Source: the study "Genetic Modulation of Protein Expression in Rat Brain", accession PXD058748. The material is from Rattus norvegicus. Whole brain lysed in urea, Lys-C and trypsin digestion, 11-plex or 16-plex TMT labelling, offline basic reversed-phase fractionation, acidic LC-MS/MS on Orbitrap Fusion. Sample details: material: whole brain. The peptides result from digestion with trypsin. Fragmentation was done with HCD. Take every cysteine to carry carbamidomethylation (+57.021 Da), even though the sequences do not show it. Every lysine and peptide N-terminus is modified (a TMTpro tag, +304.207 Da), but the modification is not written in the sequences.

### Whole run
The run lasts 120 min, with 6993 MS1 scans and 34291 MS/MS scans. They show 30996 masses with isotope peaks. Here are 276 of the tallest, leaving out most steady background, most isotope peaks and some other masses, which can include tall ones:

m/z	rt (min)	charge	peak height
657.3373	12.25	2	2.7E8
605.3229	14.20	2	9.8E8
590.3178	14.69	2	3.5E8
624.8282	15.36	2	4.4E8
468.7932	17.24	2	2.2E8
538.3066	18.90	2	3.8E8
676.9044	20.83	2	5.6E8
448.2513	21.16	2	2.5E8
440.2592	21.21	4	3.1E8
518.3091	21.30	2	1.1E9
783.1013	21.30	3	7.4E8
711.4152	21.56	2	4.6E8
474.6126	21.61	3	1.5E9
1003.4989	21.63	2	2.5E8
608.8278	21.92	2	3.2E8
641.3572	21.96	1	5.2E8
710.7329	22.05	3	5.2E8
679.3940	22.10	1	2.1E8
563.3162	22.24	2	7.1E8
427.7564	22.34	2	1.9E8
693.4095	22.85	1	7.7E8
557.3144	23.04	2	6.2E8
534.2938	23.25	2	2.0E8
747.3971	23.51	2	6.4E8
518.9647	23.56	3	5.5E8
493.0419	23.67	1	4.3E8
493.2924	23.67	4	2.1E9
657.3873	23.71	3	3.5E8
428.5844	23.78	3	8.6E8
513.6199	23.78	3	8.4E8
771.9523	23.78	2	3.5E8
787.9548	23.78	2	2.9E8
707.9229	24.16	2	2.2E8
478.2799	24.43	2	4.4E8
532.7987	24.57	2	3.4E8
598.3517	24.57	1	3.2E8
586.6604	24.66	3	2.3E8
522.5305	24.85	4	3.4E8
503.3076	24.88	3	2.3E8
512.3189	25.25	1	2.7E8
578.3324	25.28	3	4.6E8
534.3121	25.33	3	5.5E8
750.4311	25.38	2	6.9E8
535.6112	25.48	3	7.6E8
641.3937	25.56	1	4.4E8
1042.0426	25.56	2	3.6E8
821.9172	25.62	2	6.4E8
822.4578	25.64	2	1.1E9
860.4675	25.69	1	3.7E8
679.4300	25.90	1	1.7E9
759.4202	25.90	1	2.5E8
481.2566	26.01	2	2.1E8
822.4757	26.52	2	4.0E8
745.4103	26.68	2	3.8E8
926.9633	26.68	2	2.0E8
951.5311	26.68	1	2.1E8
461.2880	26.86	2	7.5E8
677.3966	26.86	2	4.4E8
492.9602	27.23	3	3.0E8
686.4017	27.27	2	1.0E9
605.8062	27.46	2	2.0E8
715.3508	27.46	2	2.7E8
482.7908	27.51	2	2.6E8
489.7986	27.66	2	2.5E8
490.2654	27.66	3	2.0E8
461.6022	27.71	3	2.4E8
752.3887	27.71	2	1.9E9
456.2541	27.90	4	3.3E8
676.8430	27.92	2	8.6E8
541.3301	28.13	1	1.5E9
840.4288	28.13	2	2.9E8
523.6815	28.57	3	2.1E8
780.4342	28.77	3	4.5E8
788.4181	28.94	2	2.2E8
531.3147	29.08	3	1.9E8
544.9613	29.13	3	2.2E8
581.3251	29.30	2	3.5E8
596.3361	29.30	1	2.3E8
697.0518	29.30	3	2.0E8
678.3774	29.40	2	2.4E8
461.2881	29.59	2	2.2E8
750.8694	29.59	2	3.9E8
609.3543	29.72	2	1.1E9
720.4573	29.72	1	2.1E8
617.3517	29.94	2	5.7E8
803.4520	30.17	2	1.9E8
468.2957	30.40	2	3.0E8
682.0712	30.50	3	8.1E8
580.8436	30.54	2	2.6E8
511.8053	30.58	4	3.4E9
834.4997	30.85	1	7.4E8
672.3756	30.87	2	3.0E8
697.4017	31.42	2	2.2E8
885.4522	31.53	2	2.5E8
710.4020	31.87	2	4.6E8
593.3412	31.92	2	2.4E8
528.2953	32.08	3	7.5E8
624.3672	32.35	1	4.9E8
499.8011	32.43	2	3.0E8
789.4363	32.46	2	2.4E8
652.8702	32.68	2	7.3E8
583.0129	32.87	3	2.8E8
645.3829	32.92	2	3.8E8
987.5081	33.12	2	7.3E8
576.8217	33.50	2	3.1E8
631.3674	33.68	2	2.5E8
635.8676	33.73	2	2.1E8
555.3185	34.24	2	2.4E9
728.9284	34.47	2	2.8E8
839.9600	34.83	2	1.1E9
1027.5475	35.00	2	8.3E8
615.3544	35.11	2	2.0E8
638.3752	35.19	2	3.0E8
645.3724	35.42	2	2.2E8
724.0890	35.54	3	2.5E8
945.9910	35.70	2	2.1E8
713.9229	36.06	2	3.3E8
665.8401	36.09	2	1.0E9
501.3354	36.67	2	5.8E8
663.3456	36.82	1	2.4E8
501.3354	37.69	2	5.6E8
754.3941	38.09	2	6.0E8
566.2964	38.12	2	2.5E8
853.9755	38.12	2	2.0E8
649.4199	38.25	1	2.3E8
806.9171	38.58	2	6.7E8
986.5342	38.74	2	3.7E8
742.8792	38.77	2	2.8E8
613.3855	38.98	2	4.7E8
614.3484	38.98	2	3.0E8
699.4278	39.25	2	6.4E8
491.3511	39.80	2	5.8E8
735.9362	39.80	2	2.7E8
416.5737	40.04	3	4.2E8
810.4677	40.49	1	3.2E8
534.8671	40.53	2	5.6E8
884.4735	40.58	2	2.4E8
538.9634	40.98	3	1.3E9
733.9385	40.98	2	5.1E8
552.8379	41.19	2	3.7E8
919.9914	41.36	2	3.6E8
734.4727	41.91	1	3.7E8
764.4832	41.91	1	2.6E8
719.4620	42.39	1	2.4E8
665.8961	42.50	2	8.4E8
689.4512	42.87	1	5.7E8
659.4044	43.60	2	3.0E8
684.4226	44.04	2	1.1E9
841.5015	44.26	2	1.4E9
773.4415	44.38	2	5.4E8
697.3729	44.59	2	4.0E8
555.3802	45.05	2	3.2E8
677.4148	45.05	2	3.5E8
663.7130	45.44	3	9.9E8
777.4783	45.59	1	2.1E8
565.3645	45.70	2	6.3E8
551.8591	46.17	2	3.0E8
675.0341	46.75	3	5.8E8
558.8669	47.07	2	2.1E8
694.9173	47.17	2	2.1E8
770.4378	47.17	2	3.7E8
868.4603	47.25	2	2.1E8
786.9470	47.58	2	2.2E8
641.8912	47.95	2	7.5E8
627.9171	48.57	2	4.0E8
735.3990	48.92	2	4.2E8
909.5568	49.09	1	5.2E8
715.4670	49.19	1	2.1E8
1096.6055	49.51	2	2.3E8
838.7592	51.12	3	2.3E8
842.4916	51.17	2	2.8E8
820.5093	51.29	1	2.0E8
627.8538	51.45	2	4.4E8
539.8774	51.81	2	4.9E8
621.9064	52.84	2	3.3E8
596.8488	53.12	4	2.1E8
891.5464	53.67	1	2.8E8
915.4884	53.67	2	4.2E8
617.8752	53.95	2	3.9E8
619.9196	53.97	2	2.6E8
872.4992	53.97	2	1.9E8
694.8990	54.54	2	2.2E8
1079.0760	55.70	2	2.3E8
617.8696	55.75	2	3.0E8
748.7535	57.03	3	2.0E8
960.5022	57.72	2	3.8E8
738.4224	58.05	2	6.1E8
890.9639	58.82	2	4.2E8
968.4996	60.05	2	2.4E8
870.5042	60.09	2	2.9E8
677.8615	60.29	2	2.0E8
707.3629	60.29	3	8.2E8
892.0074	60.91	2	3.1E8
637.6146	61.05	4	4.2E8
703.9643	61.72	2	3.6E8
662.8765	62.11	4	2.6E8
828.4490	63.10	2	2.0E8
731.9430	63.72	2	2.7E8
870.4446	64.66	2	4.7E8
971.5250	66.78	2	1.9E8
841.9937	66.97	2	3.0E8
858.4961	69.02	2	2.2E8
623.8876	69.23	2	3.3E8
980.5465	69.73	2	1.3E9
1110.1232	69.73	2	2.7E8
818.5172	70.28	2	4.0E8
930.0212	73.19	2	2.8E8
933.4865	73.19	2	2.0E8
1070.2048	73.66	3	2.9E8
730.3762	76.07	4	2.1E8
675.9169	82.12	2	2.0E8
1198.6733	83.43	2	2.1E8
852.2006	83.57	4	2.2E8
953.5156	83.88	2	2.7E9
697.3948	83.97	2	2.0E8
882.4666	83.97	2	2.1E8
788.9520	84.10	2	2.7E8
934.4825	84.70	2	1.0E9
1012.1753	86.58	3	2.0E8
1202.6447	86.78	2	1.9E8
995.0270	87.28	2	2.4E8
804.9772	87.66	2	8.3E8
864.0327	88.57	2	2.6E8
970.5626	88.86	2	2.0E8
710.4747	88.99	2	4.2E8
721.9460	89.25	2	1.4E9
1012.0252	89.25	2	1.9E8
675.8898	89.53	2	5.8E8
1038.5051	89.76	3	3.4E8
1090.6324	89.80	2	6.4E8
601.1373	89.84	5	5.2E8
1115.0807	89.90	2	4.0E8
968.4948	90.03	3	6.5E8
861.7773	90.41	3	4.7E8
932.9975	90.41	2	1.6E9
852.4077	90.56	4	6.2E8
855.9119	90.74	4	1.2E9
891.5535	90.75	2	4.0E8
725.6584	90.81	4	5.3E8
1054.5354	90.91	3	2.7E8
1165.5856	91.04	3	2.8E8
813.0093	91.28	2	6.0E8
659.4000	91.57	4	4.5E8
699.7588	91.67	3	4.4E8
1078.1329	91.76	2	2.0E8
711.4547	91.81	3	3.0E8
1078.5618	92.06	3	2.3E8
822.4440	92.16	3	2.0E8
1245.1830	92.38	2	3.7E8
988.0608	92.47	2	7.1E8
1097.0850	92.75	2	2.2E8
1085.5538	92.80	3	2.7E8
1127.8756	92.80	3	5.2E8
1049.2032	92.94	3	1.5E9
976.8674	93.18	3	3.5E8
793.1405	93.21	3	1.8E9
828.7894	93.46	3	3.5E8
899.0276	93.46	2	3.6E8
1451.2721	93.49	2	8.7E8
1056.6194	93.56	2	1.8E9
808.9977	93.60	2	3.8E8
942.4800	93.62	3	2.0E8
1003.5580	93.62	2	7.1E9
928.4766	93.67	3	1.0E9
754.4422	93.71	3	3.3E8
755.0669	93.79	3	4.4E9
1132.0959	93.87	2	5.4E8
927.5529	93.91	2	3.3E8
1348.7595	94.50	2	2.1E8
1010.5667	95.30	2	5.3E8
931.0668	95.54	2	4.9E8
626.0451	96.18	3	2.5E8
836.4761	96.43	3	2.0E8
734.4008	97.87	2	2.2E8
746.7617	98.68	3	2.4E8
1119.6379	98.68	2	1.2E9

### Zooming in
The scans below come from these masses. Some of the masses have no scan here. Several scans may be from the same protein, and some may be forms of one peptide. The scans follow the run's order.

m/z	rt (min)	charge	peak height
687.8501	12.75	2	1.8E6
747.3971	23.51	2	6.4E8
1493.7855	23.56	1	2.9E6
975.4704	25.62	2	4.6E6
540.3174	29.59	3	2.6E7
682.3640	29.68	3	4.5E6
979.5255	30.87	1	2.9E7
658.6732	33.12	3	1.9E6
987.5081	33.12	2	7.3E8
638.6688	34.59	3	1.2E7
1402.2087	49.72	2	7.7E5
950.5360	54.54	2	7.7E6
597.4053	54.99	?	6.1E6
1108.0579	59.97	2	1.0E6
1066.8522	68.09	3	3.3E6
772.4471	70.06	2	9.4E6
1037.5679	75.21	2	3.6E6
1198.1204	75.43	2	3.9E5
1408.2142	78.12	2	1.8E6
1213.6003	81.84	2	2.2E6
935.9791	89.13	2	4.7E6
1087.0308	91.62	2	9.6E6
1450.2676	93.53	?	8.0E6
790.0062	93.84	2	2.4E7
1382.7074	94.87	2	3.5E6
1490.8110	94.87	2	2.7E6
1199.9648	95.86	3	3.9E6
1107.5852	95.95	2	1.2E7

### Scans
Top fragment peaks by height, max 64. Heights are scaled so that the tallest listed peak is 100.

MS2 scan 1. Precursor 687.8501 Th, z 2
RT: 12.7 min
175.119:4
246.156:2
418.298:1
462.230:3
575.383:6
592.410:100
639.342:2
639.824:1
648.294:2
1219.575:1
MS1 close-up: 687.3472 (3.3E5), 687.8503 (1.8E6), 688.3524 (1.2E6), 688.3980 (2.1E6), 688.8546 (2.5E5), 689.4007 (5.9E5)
Fragment assignments:
- y1, 175.12
- y2, 246.16
- y4, 462.23
- y6, 648.29
ID: GIHDADSEAR (confidence 0.90)
From: Cytoplasmic linker associated protein 1 (Clasp1, F1LNQ9)

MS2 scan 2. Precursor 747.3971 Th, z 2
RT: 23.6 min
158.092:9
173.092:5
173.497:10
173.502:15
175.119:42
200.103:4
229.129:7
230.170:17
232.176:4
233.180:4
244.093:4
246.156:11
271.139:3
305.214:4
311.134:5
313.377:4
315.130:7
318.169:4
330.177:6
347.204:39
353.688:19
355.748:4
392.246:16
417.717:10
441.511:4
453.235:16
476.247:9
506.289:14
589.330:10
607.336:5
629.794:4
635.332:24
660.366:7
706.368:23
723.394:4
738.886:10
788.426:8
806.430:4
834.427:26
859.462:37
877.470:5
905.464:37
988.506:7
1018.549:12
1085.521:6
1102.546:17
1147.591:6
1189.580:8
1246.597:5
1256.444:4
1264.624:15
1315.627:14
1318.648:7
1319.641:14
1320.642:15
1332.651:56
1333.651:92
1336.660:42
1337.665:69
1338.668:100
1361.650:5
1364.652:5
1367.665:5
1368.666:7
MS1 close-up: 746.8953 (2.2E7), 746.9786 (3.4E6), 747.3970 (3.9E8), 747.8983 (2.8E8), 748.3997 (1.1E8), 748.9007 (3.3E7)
Fragment assignments:
- y1-NH3, 158.09
- y1, 175.12
- y2-NH3, 229.13
- y2, 246.16
- int(AQA), 271.14
- cleaved tag, 305.21
- int(NEA), 315.13
- y3-NH3, 330.18
- y3, 347.20
- b1, 392.25
- y4, 476.25
- b2, 506.29
- y5, 589.33
- a3, 607.34
- b3, 635.33
- y6, 660.37
- b4, 706.37
- precursor-NH3^2, 738.89
- y7, 788.43
- a5, 806.43
- b5, 834.43
- y8, 859.46
- a6, 877.47
- b6, 905.46
- y9, 988.51
- b7, 1018.55
- y10-NH3, 1085.52
- y10, 1102.55
- b8, 1147.59
ID: SNEAQAIETAR (confidence 0.99)
From: Ubiquitin-conjugating enzyme E2 N (Ube2n, Q9EQX9)

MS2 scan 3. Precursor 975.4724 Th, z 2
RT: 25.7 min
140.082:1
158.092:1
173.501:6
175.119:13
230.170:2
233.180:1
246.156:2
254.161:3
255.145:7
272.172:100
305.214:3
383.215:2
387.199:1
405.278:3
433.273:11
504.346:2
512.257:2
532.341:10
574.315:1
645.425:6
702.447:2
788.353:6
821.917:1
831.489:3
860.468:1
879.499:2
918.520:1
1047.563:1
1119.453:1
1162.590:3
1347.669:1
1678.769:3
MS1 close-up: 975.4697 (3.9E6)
Fragment assignments:
- y1-NH3, 158.09
- y1, 175.12
- y2-H2O, 254.16
- y2-NH3, 255.15
- y2, 272.17
- cleaved tag, 305.21
- y3, 387.20
- a1, 405.28
- b1, 433.27
- a2, 504.35
- b2, 532.34
- b3, 645.43
- b4, 702.45
- y7, 788.35
- b5, 831.49
- b6, 918.52
- b7, 1047.56
- y10, 1119.45
- b8, 1162.59
- b10, 1347.67
- b13, 1678.77
ID: QVLGESEDGQTDDPR (confidence 0.99)
From: RCG45278, isoform CRA_a (Jcad, A6K9F8)

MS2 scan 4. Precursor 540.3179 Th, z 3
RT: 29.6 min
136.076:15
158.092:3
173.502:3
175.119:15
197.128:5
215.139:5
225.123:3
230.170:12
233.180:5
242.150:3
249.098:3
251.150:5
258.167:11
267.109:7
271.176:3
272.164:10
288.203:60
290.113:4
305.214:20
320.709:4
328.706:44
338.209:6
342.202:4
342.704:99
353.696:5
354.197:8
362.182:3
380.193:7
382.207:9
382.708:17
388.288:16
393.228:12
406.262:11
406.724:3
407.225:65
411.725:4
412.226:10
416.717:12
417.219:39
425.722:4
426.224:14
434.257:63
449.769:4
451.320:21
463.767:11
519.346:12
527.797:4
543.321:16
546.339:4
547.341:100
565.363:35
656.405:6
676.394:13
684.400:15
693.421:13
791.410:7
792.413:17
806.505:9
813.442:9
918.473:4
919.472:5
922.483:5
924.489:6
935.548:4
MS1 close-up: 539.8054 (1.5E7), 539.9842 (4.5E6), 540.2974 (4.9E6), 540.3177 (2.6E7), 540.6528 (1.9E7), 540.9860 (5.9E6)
Fragment assignments:
- int(LQ), 242.15
- int(HE-H2O), 249.10
- int(IH), 251.15
- int(HE), 267.11
- cleaved tag, 305.21
- b3^2, 342.70
- int(IHE-H2O), 362.18
- int(IHE), 380.19
- a1, 406.26
- b4^2, 407.23
- b1, 434.26
- y1, 451.32
- b5^2, 463.77
- a2, 519.35
- b6^2, 527.80
- b2, 547.34
- y2, 565.36
- a3, 656.41
- y3-NH3, 676.39
- b3, 684.40
- y3, 693.42
- y4, 806.51
- b4, 813.44
- y5, 935.55
ID: EIHELQNK (confidence 0.99)
From: Afadin (Afdn, O35889)

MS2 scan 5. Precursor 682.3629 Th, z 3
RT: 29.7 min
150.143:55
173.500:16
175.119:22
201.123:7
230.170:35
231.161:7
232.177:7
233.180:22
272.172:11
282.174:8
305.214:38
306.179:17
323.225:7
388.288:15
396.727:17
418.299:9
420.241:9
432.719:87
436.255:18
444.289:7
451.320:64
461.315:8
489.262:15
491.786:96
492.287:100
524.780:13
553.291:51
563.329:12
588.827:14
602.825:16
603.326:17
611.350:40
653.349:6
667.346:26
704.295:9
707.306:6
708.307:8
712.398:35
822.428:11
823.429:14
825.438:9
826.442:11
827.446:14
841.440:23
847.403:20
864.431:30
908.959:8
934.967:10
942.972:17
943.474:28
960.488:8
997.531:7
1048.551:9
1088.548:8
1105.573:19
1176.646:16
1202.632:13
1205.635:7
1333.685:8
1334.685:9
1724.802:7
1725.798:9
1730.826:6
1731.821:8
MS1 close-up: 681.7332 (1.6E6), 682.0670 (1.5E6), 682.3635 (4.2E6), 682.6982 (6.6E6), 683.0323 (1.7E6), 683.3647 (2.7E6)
Fragment assignments:
- b1^2, 231.16
- cleaved tag, 305.21
- y2^2, 306.18
- b4^2, 432.72
- y1, 451.32
- b1, 461.32
- b5^2, 489.26
- b6^2, 524.78
- b7^2, 553.29
- b8^2, 602.83
- b8^2 M+1, 603.33
- y2, 611.35
- b9^2, 667.35
- y3, 712.40
- y4-H2O, 823.43
- y4, 841.44
- b4-NH3, 847.40
- b4, 864.43
- b5-NH3, 960.49
- y6, 997.53
- b6, 1048.55
- b7-NH3, 1088.55
- b7, 1105.57
- b9, 1333.69
- b9 M+1, 1334.69
ID: RQCDLAGVETCK (confidence 0.99)
From: Leucine carboxyl methyltransferase 1 (Lcmt1, Q6P4Z6)

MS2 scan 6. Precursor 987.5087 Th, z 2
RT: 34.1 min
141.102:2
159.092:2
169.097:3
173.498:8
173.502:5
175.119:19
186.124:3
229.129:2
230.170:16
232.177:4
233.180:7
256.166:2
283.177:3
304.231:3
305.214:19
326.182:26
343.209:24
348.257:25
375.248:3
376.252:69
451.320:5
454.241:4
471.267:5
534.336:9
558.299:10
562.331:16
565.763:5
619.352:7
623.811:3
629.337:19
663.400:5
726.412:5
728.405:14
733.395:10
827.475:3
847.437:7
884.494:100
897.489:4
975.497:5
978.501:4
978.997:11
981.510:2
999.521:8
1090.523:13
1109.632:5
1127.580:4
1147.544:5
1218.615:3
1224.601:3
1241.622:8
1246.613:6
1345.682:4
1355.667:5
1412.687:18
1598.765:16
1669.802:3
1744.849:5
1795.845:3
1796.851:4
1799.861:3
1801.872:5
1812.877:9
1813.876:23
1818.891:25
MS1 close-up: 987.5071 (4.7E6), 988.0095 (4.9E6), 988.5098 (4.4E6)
Fragment assignments:
- int(PA-CO), 141.10
- immonium W, 159.09
- int(PA), 169.10
- y1, 175.12
- y2-NH3, 229.13
- int(GVV), 256.17
- cleaved tag, 305.21
- y3-NH3, 326.18
- y3, 343.21
- a1, 348.26
- b1, 376.25
- y4-NH3, 454.24
- y4, 471.27
- a2, 534.34
- y5, 558.30
- b2, 562.33
- b3, 619.35
- y6, 629.34
- y7, 728.41
- b4, 733.40
- y8, 827.48
- b5, 847.44
- y9, 884.49
- b6, 975.50
- precursor-H2O^2, 978.50
- precursor-NH3^2, 979.00
- y10-H2O, 981.51
- y10, 999.52
- b7, 1090.52
- y11, 1127.58
- b8, 1147.54
- a9, 1218.62
- y12-NH3, 1224.60
- y12, 1241.62
- b9, 1246.61
- b10, 1345.68
- y13, 1355.67
- y14, 1412.69
- y15, 1598.77
ID: AWGNNQDGVVASQPAR (confidence 0.99)
From: Synaptosomal-associated protein 25 (Snap25, P60881)

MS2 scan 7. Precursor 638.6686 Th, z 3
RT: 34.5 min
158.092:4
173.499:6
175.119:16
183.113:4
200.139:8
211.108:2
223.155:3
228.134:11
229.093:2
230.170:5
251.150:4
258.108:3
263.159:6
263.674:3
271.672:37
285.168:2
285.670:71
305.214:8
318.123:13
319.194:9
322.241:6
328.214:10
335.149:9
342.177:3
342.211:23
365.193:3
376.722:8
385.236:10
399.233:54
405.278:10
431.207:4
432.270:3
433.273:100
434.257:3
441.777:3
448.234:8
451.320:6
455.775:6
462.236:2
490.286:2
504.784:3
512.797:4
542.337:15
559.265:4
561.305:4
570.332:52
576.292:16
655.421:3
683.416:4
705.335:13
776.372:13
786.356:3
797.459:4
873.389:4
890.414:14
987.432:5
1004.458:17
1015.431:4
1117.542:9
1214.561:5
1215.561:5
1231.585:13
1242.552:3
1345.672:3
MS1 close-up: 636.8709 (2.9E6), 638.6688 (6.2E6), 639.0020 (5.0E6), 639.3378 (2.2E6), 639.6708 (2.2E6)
Fragment assignments:
- y1-NH3, 158.09
- y1, 175.12
- int(LN-CO), 200.14
- int(HL-CO), 223.16
- int(LN), 228.13
- int(NN), 229.09
- int(HL), 251.15
- int(EQ), 258.11
- b2^2, 285.67
- cleaved tag, 305.21
- y2-NH3, 318.12
- y2, 335.15
- int(NLN), 342.18
- b3^2, 342.21
- int(HLN), 365.19
- b4^2, 399.23
- a1, 405.28
- y3-NH3, 431.21
- b1, 433.27
- y3, 448.23
- b5^2, 455.78
- b6^2, 512.80
- a2, 542.34
- b7-NH3^2, 561.31
- b2, 570.33
- y4, 576.29
- a3, 655.42
- b3, 683.42
- y5, 705.34
- y6, 776.37
- b4, 797.46
- y7-NH3, 873.39
- y7, 890.41
- y8-NH3, 987.43
- y8, 1004.46
- y9, 1117.54
- y10-NH3, 1214.56
- y10-NH3 M+1, 1215.56
- y10, 1231.59
ID: QHLNLNNAEQLCR (confidence 0.99)
From: Phosphatidylserine lipase ABHD16A (Abhd16a, Q6MG55)

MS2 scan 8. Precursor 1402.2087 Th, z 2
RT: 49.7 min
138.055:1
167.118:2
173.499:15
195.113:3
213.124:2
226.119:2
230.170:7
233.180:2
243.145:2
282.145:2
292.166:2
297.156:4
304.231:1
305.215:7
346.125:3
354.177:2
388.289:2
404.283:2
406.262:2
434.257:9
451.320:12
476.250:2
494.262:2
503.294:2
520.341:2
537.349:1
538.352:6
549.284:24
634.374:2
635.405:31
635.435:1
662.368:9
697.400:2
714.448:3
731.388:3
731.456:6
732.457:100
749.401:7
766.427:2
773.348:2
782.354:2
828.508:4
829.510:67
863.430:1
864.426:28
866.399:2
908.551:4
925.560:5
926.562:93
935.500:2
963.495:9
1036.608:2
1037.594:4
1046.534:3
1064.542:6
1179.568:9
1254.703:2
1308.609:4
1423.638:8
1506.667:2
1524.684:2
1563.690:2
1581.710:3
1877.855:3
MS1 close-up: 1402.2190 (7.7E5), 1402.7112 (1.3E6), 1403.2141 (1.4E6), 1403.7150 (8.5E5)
Fragment assignments:
- int(PP-CO), 167.12
- int(PP), 195.11
- int(QP), 226.12
- int(PPS), 282.15
- int(PPP), 292.17
- int(PAQ), 297.16
- cleaved tag, 305.22
- int(TDE), 346.13
- int(GPAQ), 354.18
- a1, 406.26
- b1, 434.26
- y1, 451.32
- int(PPPPS), 476.25
- y2-H2O, 520.34
- y2, 538.35
- b2, 549.28
- a3, 634.37
- y3, 635.41
- b3, 662.37
- y4-H2O, 714.45
- b4-H2O, 731.39
- y4, 732.46
- b4, 749.40
- y5, 829.51
- b5, 864.43
- y6-H2O, 908.55
- y6, 926.56
- a6, 935.50
- b6, 963.50
- y7-H2O, 1036.61
- y7-NH3, 1037.59
- b7-H2O, 1046.53
- b7, 1064.54
- b8, 1179.57
- b9, 1308.61
- b10, 1423.64
- b11-H2O, 1506.67
- b11, 1524.68
- b12-H2O, 1563.69
- b12, 1581.71
- b15, 1877.86
ID: EDLSDVTDEDTGPAQPPPPSK (confidence 0.99)
From: Rab-like protein 6 (Rabl6, A6JT87)

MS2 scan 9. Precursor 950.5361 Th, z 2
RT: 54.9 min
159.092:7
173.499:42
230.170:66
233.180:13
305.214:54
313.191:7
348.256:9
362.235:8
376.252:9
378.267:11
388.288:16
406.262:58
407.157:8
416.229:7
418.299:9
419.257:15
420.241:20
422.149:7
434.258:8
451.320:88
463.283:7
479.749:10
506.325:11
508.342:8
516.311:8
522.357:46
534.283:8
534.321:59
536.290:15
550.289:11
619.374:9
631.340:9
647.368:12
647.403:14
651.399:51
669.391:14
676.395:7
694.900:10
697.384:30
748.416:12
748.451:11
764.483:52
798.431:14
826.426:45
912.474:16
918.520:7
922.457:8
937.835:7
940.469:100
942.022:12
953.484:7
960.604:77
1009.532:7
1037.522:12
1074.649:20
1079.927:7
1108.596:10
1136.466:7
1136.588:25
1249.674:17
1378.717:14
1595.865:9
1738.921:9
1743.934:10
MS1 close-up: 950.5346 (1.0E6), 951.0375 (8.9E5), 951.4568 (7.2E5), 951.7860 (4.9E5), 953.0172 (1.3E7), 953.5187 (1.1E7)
Fragment assignments:
- cleaved tag, 305.21
- a1, 378.27
- b1, 406.26
- int(YEN), 407.16
- y1, 451.32
- a2, 506.33
- b2-H2O, 516.31
- y2, 522.36
- b2, 534.32
- y3, 651.40
- a3, 669.39
- b3, 697.38
- y4, 764.48
- a4, 798.43
- b4, 826.43
- a5, 912.47
- b5-H2O, 922.46
- b5, 940.47
- precursor-NH3^2, 942.02
- y6, 960.60
- a6, 1009.53
- b6, 1037.52
- y7, 1074.65
- a7, 1108.60
- b7, 1136.59
- b8, 1249.67
- b9, 1378.72
ID: TQYENPVLEAK (confidence 0.99)
From: Membrane-associated guanylate kinase, WW and PDZ domain-containing protein 1 (Magi1, Q4L1J4)

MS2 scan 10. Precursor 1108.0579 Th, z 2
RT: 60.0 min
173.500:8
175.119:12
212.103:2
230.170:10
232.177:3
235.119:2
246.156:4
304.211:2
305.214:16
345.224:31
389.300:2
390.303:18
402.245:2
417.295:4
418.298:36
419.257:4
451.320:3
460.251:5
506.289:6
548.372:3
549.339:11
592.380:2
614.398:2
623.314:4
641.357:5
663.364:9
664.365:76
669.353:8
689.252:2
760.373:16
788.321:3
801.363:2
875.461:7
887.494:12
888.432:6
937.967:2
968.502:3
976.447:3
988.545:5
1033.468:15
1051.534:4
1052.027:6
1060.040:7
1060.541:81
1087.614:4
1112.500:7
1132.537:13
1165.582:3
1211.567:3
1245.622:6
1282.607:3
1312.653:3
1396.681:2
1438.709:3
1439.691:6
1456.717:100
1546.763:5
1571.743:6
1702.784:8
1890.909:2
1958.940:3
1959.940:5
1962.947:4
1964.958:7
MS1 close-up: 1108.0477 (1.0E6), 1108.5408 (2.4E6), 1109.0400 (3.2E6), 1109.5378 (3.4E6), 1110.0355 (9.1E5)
Fragment assignments:
- y1, 175.12
- cleaved tag, 305.21
- y4, 402.25
- b1, 419.26
- b2, 506.29
- y6, 614.40
- a3, 641.36
- b3, 669.35
- b11^2, 801.36
- y9, 887.49
- y11, 1165.58
- y12, 1312.65
- y14, 1546.76
ID: NSYPHFYDGSEIVVAGR (confidence 0.90)
From: Inter-alpha-trypsin inhibitor heavy chain H3 (Itih3, Q63416)

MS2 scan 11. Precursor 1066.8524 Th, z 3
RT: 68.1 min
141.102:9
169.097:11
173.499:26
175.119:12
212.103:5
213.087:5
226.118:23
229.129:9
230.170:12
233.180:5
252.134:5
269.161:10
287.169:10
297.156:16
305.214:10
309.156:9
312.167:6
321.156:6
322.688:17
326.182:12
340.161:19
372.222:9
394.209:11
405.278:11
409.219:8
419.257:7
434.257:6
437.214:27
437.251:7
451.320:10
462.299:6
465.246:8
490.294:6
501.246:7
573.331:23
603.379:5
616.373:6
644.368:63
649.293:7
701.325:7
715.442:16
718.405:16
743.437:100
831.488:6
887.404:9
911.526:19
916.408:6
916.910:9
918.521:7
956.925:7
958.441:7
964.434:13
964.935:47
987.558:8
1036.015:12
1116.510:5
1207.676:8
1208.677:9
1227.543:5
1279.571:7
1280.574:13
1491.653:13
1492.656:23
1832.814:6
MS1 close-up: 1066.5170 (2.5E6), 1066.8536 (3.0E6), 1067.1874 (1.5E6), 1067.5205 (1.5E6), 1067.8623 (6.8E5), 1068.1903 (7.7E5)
Fragment assignments:
- y1, 175.12
- cleaved tag, 305.21
- y2-NH3, 321.16
- y3, 501.25
- b3-CH4SO, 573.33
- b4-CH4SO, 644.37
- y5, 701.33
- b5-CH4SO, 743.44
- y6, 887.40
- b7-CH4SO, 911.53
- y7, 958.44
- y17^2, 964.43
- y9, 1116.51
- b11-CH4SO, 1207.68
- b11-CH4SO M+1, 1208.68
- y10, 1279.57
- y12, 1491.65
- y12 M+1, 1492.66
ID: M(+15.99)GQAVPAPAGAPPGGQPDYSAAWAEYYR (confidence 0.90)
From: Far upstream element-binding protein 1 (Fubp1, Q32PX7)

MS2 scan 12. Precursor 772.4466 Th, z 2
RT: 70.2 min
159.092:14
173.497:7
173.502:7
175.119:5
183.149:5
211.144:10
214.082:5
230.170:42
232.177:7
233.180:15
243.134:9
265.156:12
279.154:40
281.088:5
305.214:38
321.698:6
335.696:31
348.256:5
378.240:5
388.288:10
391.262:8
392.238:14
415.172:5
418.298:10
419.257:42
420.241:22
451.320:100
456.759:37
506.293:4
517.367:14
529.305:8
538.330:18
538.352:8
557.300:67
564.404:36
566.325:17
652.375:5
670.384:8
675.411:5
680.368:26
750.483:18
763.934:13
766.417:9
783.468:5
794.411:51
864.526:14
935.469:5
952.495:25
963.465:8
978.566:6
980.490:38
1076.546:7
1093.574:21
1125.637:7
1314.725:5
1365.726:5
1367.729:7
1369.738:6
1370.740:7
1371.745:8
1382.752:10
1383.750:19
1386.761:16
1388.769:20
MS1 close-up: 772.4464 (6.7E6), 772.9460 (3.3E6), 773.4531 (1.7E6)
Fragment assignments:
- immonium W, 159.09
- cleaved tag, 305.21
- a1, 391.26
- int(NNW), 415.17
- b1, 419.26
- y1, 451.32
- a2, 538.33
- y2, 564.40
- b2, 566.33
- a3, 652.38
- b3, 680.37
- y3, 750.48
- precursor-NH3^2, 763.93
- a4, 766.42
- b4, 794.41
- y4, 864.53
- a5, 952.50
- b5-NH3, 963.47
- y5, 978.57
- b5, 980.49
- b6-NH3, 1076.55
- b6, 1093.57
- y6, 1125.64
ID: NFNNWIK (confidence 0.98)
From: mRNA cap guanine-N(7) methyltransferase (Rnmt, Q5U2U7)

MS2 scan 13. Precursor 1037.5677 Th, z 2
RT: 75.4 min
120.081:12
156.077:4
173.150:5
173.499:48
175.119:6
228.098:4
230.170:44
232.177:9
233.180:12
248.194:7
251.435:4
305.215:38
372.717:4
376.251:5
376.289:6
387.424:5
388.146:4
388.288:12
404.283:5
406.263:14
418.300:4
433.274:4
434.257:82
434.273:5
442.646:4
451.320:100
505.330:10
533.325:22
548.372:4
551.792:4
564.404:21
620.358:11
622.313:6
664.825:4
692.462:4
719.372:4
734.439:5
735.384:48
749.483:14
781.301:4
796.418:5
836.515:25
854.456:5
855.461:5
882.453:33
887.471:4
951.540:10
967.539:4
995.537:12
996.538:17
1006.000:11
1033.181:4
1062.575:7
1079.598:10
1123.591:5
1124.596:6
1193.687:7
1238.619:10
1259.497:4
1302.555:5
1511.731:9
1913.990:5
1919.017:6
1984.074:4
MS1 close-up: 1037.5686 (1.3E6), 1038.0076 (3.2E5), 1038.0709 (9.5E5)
Fragment assignments:
- immonium F, 120.08
- cleaved tag, 305.22
- int(QDSG), 388.15
- a1, 406.26
- b1, 434.26
- y1, 451.32
- a2, 505.33
- b2, 533.33
- y2, 564.40
- b3, 620.36
- y3, 692.46
- b4, 735.38
- y4, 749.48
- y5, 836.52
- a5, 854.46
- b5, 882.45
- y6, 951.54
- a6, 967.54
- b6, 995.54
- y7-NH3, 1062.58
- y7, 1079.60
- b7, 1123.59
- b7 M+1, 1124.60
- b8, 1238.62
ID: EVSDFIQDSGQIK (confidence 0.99)
From: Sperm-associated antigen 7 (Spag7, A6HG90)

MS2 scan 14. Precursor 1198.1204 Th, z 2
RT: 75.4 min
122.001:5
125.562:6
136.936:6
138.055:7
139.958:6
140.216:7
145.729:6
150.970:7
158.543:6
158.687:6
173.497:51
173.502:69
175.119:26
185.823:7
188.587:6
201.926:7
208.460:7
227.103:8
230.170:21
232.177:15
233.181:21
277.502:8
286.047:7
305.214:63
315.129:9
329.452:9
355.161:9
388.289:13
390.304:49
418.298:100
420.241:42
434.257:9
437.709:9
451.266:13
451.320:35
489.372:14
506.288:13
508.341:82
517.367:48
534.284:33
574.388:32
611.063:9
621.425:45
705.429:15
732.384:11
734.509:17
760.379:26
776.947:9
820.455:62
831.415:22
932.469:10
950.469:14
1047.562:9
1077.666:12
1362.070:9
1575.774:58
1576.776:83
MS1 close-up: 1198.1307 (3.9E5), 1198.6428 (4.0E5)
Fragment assignments:
- y1, 175.12
- cleaved tag, 305.21
- int(QGE), 315.13
- int(PEQ), 355.16
- a1, 390.30
- b1, 418.30
- y3, 451.27
- a2, 489.37
- b2, 517.37
- b3, 574.39
- b4, 705.43
- b5, 820.46
- y8, 950.47
- y14, 1575.77
- y14 M+1, 1576.78
ID: LVGMDPEQASIANQGEYIR (confidence 0.90)
From: Palmitoyltransferase (Zdhhc20, E9PT74)
Probably mixed in: DNPEATQQMNDLIIGK, charge 2, m/z 1198.14; its peaks: y1 451.32, y2 508.34, b2 534.28, y3 621.43, y4 734.51, b4 760.38, b5 831.42, b6 932.47

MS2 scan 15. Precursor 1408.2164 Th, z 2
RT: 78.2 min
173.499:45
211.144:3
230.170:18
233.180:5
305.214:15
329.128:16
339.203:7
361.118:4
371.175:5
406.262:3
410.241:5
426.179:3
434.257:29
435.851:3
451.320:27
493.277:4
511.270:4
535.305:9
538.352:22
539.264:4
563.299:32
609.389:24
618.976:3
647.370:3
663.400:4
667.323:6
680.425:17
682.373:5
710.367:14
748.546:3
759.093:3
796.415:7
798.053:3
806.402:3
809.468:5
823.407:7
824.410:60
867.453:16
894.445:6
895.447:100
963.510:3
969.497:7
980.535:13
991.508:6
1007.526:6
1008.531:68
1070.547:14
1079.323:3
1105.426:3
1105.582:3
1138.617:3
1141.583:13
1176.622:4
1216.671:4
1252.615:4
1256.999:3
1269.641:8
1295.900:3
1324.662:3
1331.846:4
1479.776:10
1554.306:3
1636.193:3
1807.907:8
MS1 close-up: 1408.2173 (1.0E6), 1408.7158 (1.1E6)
Fragment assignments:
- int(LP), 211.14
- cleaved tag, 305.21
- int(PAC), 329.13
- int(PIQ), 339.20
- int(CEA), 361.12
- int(CPI), 371.18
- a1, 406.26
- int(PIQA), 410.24
- int(PACP), 426.18
- b1, 434.26
- y1, 451.32
- a2, 535.31
- y2, 538.35
- int(PACPI), 539.26
- b2, 563.30
- y3, 609.39
- y4-NH3, 663.40
- int(PACPIQ), 667.32
- y4, 680.43
- a3, 682.37
- b3, 710.37
- a4, 796.42
- b4-H2O, 806.40
- y5, 809.47
- b4, 824.41
- a5, 867.45
- b5, 895.45
- y6, 969.50
- a6, 980.54
- b6-NH3, 991.51
- b6, 1008.53
- y7, 1070.55
- b7, 1105.58
- y8, 1141.58
- b8, 1176.62
- y9-NH3, 1252.62
- y9, 1269.64
- y11, 1479.78
- y14, 1807.91
ID: EEFNALPACPIQATCEAASK (confidence 0.99)
From: Receptor-type tyrosine-protein phosphatase alpha (Ptpra, Q03348)

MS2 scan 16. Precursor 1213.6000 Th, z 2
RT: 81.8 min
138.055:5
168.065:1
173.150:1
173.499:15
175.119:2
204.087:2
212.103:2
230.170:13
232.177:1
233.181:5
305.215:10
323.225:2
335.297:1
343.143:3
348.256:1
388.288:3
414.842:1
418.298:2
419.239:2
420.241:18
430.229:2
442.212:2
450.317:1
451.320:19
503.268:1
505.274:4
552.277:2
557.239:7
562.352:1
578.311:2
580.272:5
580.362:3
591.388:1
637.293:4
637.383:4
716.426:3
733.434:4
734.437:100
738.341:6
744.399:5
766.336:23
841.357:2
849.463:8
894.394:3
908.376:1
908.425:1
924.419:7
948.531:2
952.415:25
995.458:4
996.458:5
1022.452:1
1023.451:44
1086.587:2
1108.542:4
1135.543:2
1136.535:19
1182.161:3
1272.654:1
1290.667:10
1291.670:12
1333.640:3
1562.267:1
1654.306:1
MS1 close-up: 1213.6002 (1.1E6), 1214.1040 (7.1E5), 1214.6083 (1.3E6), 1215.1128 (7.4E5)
Fragment assignments:
- int(PGG), 212.10
- cleaved tag, 305.22
- int(PGGM), 343.14
- b1, 420.24
- int(PGGMV), 442.21
- y1, 451.32
- a2, 552.28
- int(PGGMVD), 557.24
- y2-H2O, 562.35
- b2, 580.27
- y2, 580.36
- b3, 637.29
- y3, 637.38
- y4-H2O, 716.43
- y4, 734.44
- a4, 738.34
- b4, 766.34
- y5, 849.46
- a5, 924.42
- y6, 948.53
- b5, 952.42
- a6, 995.46
- b6, 1023.45
- a7, 1108.54
- b7, 1136.54
- y10-H2O, 1272.65
- y10, 1290.67
- y10 M+1, 1291.67
ID: DCGEWAIPGGMVDPGEK (confidence 0.99)
From: ADP-ribose pyrophosphatase, mitochondrial (Nudt9, Q5XIG0)

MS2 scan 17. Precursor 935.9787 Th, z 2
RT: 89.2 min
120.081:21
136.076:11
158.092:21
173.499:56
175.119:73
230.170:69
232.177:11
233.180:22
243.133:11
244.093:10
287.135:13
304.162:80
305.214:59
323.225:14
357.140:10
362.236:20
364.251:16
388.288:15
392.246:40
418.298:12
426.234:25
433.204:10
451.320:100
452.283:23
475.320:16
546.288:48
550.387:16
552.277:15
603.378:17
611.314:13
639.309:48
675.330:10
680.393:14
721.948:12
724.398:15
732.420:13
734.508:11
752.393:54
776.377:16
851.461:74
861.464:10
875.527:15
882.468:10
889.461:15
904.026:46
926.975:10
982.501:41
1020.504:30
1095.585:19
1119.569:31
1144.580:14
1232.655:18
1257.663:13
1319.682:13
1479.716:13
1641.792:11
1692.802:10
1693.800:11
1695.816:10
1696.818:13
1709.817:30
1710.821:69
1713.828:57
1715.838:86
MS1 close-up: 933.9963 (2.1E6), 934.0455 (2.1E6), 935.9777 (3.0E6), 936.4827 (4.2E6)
Fragment assignments:
- y1-NH3, 158.09
- y1, 175.12
- int(EL), 243.13
- y2-NH3, 287.14
- y2, 304.16
- cleaved tag, 305.21
- a1, 364.25
- b1, 392.25
- y3, 433.20
- y4, 546.29
- b2, 552.28
- a3, 611.31
- b3, 639.31
- y5, 675.33
- a4, 724.40
- b4, 752.39
- y6, 776.38
- b5, 851.46
- y7, 889.46
- precursor-H2O^2, 926.98
- b6, 982.50
- y8, 1020.50
- b7, 1095.59
- y9, 1119.57
- y10, 1232.66
- y11, 1319.68
- y12, 1479.72
ID: SCSIVMLTELEER (confidence 0.99)
From: Receptor-type tyrosine-protein phosphatase alpha (Ptpra, Q03348)

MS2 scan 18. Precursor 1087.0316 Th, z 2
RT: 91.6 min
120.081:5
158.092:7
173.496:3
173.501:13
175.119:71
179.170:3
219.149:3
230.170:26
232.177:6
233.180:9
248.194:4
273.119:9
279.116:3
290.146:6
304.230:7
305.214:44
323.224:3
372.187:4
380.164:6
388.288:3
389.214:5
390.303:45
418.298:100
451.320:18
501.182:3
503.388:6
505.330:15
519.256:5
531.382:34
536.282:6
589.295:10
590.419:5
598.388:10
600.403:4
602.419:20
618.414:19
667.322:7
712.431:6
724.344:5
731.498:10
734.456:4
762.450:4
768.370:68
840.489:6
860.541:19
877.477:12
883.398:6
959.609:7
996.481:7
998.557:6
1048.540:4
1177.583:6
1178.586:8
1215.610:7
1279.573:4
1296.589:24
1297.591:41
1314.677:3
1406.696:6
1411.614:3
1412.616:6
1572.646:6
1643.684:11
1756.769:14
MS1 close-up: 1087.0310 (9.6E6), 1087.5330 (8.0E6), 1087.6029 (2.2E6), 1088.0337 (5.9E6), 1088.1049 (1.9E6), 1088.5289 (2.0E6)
Fragment assignments:
- immonium F, 120.08
- y1-NH3, 158.09
- y1, 175.12
- y2-NH3, 273.12
- int(MF), 279.12
- y2, 290.15
- cleaved tag, 305.21
- y3-NH3, 372.19
- int(TMF), 380.16
- y3, 389.21
- a1, 390.30
- b1, 418.30
- a2, 503.39
- y4-NH3, 519.26
- b2, 531.38
- y4, 536.28
- b3, 602.42
- y5, 667.32
- a4, 734.46
- b4, 762.45
- y6, 768.37
- b5, 877.48
- y7, 883.40
- y8, 996.48
- b7, 1048.54
- b8, 1177.58
- b8 M+1, 1178.59
- y11-NH3, 1279.57
- y11, 1296.59
- y12, 1411.61
ID: LLACDGNEIDTMFVDR (confidence 0.99)
From: Phosphatidylserine lipase ABHD16A (Abhd16a, Q6MG55)

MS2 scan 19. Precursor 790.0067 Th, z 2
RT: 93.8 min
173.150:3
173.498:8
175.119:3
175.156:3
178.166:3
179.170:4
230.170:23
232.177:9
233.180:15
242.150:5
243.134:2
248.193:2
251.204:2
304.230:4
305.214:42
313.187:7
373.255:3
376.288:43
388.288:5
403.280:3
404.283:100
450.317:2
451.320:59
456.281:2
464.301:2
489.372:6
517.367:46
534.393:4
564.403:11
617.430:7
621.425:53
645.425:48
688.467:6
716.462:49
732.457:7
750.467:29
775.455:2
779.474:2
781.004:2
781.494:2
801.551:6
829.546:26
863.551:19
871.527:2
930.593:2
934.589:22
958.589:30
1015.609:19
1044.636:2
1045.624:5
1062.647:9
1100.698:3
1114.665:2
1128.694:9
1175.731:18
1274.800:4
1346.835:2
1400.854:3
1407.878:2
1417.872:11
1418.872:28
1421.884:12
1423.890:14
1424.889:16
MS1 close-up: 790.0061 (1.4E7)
Fragment assignments:
- int(LQ), 242.15
- int(LE), 243.13
- cleaved tag, 305.21
- int(LQA), 313.19
- a1, 376.29
- b1, 404.28
- y1, 451.32
- a2, 489.37
- b2, 517.37
- y2, 564.40
- a3, 617.43
- y3, 621.43
- b3, 645.43
- a4, 688.47
- b4, 716.46
- y4-H2O, 732.46
- y4, 750.47
- precursor-H2O^2, 781.00
- precursor-NH3^2, 781.49
- a5, 801.55
- b5, 829.55
- y5, 863.55
- a6, 930.59
- y6, 934.59
- b6, 958.59
- b7, 1015.61
- y7-H2O, 1044.64
- y7-NH3, 1045.62
- y7, 1062.65
- a8, 1100.70
- b8, 1128.69
- y8, 1175.73
ID: VLQALEGLK (confidence 0.99)
From: Small ribosomal subunit protein eS19 (Rps19, P17074)

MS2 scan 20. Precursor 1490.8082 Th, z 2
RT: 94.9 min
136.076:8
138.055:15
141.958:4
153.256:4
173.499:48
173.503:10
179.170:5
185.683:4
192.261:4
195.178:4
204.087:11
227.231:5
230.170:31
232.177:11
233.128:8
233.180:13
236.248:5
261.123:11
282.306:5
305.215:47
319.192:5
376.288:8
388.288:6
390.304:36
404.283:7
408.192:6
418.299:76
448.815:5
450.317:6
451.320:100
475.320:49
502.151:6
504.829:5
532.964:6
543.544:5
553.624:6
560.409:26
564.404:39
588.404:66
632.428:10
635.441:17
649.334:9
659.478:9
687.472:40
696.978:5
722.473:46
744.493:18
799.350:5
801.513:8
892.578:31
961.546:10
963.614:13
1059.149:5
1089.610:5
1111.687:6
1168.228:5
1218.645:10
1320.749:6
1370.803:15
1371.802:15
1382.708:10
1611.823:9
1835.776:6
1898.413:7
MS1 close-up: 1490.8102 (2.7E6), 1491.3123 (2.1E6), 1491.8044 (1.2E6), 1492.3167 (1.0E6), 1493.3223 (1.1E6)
Fragment assignments:
- immonium Y, 136.08
- int(PY-CO), 233.13
- int(PY), 261.12
- cleaved tag, 305.22
- a1, 390.30
- int(PYF), 408.19
- b1, 418.30
- y1, 451.32
- b2, 475.32
- a3, 560.41
- y2, 564.40
- b3, 588.40
- y3, 635.44
- int(PYFAGI), 649.33
- a4, 659.48
- b4, 687.47
- y4, 722.47
- b5, 744.49
- b6, 801.51
- y6, 892.58
- b7, 961.55
- y7, 963.61
- b8, 1089.61
- b9, 1218.65
- y10, 1370.80
- y10 M+1, 1371.80
ID: IGIVGGCQEYTGAPYFAGISALK (confidence 0.99)
From: ATP-dependent (S)-NAD(P)H-hydrate dehydratase (Naxd, D4AAT7)

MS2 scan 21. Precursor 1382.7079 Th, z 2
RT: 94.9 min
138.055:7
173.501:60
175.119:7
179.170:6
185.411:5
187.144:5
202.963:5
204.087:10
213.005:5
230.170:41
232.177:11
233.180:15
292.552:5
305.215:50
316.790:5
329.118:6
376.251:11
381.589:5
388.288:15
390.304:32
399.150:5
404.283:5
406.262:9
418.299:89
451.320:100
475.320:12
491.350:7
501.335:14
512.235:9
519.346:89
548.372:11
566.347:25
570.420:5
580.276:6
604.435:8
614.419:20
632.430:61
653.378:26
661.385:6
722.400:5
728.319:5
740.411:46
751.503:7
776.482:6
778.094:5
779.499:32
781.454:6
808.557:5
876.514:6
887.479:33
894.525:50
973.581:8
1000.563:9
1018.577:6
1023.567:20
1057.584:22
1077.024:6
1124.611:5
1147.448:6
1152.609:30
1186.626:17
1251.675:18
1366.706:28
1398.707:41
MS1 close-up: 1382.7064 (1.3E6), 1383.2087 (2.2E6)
Fragment assignments:
- cleaved tag, 305.22
- a1, 390.30
- int(PDEG), 399.15
- b1, 418.30
- y1, 451.32
- a2, 491.35
- b2-H2O, 501.34
- int(PDEGL), 512.24
- b2, 519.35
- y2, 566.35
- a3, 604.44
- b3-H2O, 614.42
- b3, 632.43
- y3, 653.38
- y4-H2O, 722.40
- y4, 740.41
- a4, 751.50
- b4, 779.50
- b5-H2O, 876.51
- y5, 887.48
- b5, 894.53
- y6, 1000.56
- b6, 1023.57
- y7, 1057.58
- a7, 1124.61
- b7, 1152.61
- y8, 1186.63
- b8, 1251.68
- b9, 1366.71
- y10, 1398.71
ID: LTIFDEEVDPDEGLFSSDK (confidence 0.99)
From: HCLS1-binding protein 3 (RGD1311331_predicted, A6HAL7)

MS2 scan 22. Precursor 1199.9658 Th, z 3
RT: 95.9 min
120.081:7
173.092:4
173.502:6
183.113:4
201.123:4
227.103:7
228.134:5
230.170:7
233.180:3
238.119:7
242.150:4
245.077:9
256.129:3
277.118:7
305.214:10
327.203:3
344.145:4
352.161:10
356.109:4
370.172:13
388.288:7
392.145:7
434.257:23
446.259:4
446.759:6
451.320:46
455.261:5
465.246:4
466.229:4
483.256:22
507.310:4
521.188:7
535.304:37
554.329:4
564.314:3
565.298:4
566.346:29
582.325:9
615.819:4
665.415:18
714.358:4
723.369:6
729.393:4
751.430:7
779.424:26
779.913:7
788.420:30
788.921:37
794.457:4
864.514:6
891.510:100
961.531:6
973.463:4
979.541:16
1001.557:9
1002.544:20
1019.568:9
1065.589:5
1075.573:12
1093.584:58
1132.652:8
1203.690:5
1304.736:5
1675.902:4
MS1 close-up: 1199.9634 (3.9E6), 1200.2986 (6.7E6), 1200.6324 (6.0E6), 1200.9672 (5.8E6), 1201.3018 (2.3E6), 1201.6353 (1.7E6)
Fragment assignments:
- immonium F, 120.08
- int(TA), 173.09
- int(LS-H2O), 183.11
- int(LS), 201.12
- int(PE), 227.10
- int(NL), 228.13
- int(PGT-H2O), 238.12
- int(LQ), 242.15
- int(ED), 245.08
- int(PGT), 256.13
- int(FE), 277.12
- cleaved tag, 305.21
- int(NLV), 327.20
- int(DEV), 344.15
- int(NPGT), 370.17
- int(FED), 392.15
- b1, 434.26
- y5^2, 446.26
- y1, 451.32
- int(PGTNL), 483.26
- a2, 507.31
- int(FEDE), 521.19
- b2, 535.30
- y2, 566.35
- int(PGTNLV), 582.33
- y3, 665.42
- a4, 751.43
- b4, 779.42
- y4, 794.46
- y5, 891.51
- b6-H2O, 961.53
- b6, 979.54
- y6-H2O, 1001.56
- y6-NH3, 1002.54
- y6, 1019.57
- a7, 1065.59
- b7-H2O, 1075.57
- b7, 1093.58
- y7, 1132.65
- y8, 1203.69
- y9, 1304.74
ID: ETPFLSNPGTNLVFEDEVTALQPEVDK (confidence 0.99)
From: 5'-nucleotidase (Nt5e, P21588)

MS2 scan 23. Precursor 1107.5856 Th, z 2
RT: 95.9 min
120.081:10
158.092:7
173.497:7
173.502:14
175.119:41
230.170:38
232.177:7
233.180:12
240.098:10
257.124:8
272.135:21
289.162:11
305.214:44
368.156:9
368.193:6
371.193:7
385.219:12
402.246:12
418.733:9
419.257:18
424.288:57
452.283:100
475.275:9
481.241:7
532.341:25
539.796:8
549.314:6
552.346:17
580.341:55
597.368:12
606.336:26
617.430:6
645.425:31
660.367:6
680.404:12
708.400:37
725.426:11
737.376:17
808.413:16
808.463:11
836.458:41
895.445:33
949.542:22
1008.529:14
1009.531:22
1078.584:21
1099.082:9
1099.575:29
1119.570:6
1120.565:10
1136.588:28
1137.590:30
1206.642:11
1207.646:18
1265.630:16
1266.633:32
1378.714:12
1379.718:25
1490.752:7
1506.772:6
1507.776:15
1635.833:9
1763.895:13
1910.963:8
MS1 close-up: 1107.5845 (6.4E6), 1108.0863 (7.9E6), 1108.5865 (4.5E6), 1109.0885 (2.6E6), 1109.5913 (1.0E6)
Fragment assignments:
- immonium F, 120.08
- y1-NH3, 158.09
- y1, 175.12
- int(QQ), 257.12
- y2-NH3, 272.14
- y2, 289.16
- cleaved tag, 305.21
- int(QLE), 371.19
- y3-NH3, 385.22
- y3, 402.25
- a1, 424.29
- b1, 452.28
- y4, 549.31
- a2, 552.35
- b2, 580.34
- y5, 606.34
- a3, 680.40
- b3, 708.40
- y6, 737.38
- y7, 808.41
- a4, 808.46
- b4, 836.46
- y8, 895.45
- b5, 949.54
- y9, 1008.53
- b6, 1078.58
- precursor-NH3^2, 1099.08
- y10-NH3, 1119.57
- y10, 1136.59
- y10 M+1, 1137.59
- b7, 1206.64
- y11, 1265.63
- y12, 1378.71
- y13, 1506.77
ID: FQQQLEQLSAMGFLNR (confidence 0.99)
From: Ubiquilin 1 (Ubqln1, A0A140TAI1)

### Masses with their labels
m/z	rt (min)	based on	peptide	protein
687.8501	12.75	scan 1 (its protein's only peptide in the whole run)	GIHDADSEAR	Clasp1 (rests on one peptide)
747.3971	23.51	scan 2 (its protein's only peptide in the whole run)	SNEAQAIETAR	Ube2n (rests on one peptide)
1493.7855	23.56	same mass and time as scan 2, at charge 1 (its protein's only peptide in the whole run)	SNEAQAIETAR	Ube2n (rests on one peptide)
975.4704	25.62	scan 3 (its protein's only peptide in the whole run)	QVLGESEDGQTDDPR	Jcad (rests on one peptide)
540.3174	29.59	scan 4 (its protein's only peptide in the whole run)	EIHELQNK	Afdn (rests on one peptide)
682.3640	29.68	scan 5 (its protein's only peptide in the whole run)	RQCDLAGVETCK	Lcmt1 (rests on one peptide)
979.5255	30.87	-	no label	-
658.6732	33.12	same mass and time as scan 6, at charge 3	AWGNNQDGVVASQPAR	Snap25
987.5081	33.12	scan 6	AWGNNQDGVVASQPAR	Snap25
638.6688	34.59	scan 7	QHLNLNNAEQLCR	Abhd16a
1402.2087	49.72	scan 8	EDLSDVTDEDTGPAQPPPPSK	Rabl6
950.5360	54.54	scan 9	TQYENPVLEAK	Magi1
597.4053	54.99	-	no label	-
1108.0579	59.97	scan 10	NSYPHFYDGSEIVVAGR	Itih3
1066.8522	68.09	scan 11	M(+15.99)GQAVPAPAGAPPGGQPDYSAAWAEYYR	Fubp1
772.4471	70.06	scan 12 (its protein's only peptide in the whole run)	NFNNWIK	Rnmt (rests on one peptide)
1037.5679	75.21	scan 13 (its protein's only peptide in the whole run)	EVSDFIQDSGQIK	Spag7 (rests on one peptide)
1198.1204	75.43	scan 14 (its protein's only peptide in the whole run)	LVGMDPEQASIANQGEYIR	Zdhhc20 (rests on one peptide)
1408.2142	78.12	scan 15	EEFNALPACPIQATCEAASK	Ptpra
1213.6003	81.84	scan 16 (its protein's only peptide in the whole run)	DCGEWAIPGGMVDPGEK	Nudt9 (rests on one peptide)
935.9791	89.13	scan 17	SCSIVMLTELEER	Ptpra
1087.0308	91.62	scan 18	LLACDGNEIDTMFVDR	Abhd16a
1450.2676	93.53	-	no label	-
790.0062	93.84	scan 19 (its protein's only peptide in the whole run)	VLQALEGLK	Rps19 (rests on one peptide)
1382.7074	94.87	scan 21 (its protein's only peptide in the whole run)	LTIFDEEVDPDEGLFSSDK	HCLS1-binding protein 3 (A6HAL7) (rests on one peptide)
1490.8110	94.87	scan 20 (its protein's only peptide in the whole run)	IGIVGGCQEYTGAPYFAGISALK	Naxd (rests on one peptide)
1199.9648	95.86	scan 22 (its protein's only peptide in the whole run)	ETPFLSNPGTNLVFEDEVTALQPEVDK	Nt5e (rests on one peptide)
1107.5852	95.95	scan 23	FQQQLEQLSAMGFLNR	Ubqln1

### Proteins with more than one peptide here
- Scans 7 and 18: 2 peptides of Phosphatidylserine lipase ABHD16A (Abhd16a, Q6MG55). These scans cover residues 255-270 and 405-417 of its 558 residues.
- Scans 15 and 17: 2 peptides of Receptor-type tyrosine-protein phosphatase alpha (Ptpra, Q03348). These scans cover residues 237-256 and 620-632 of its 796 residues.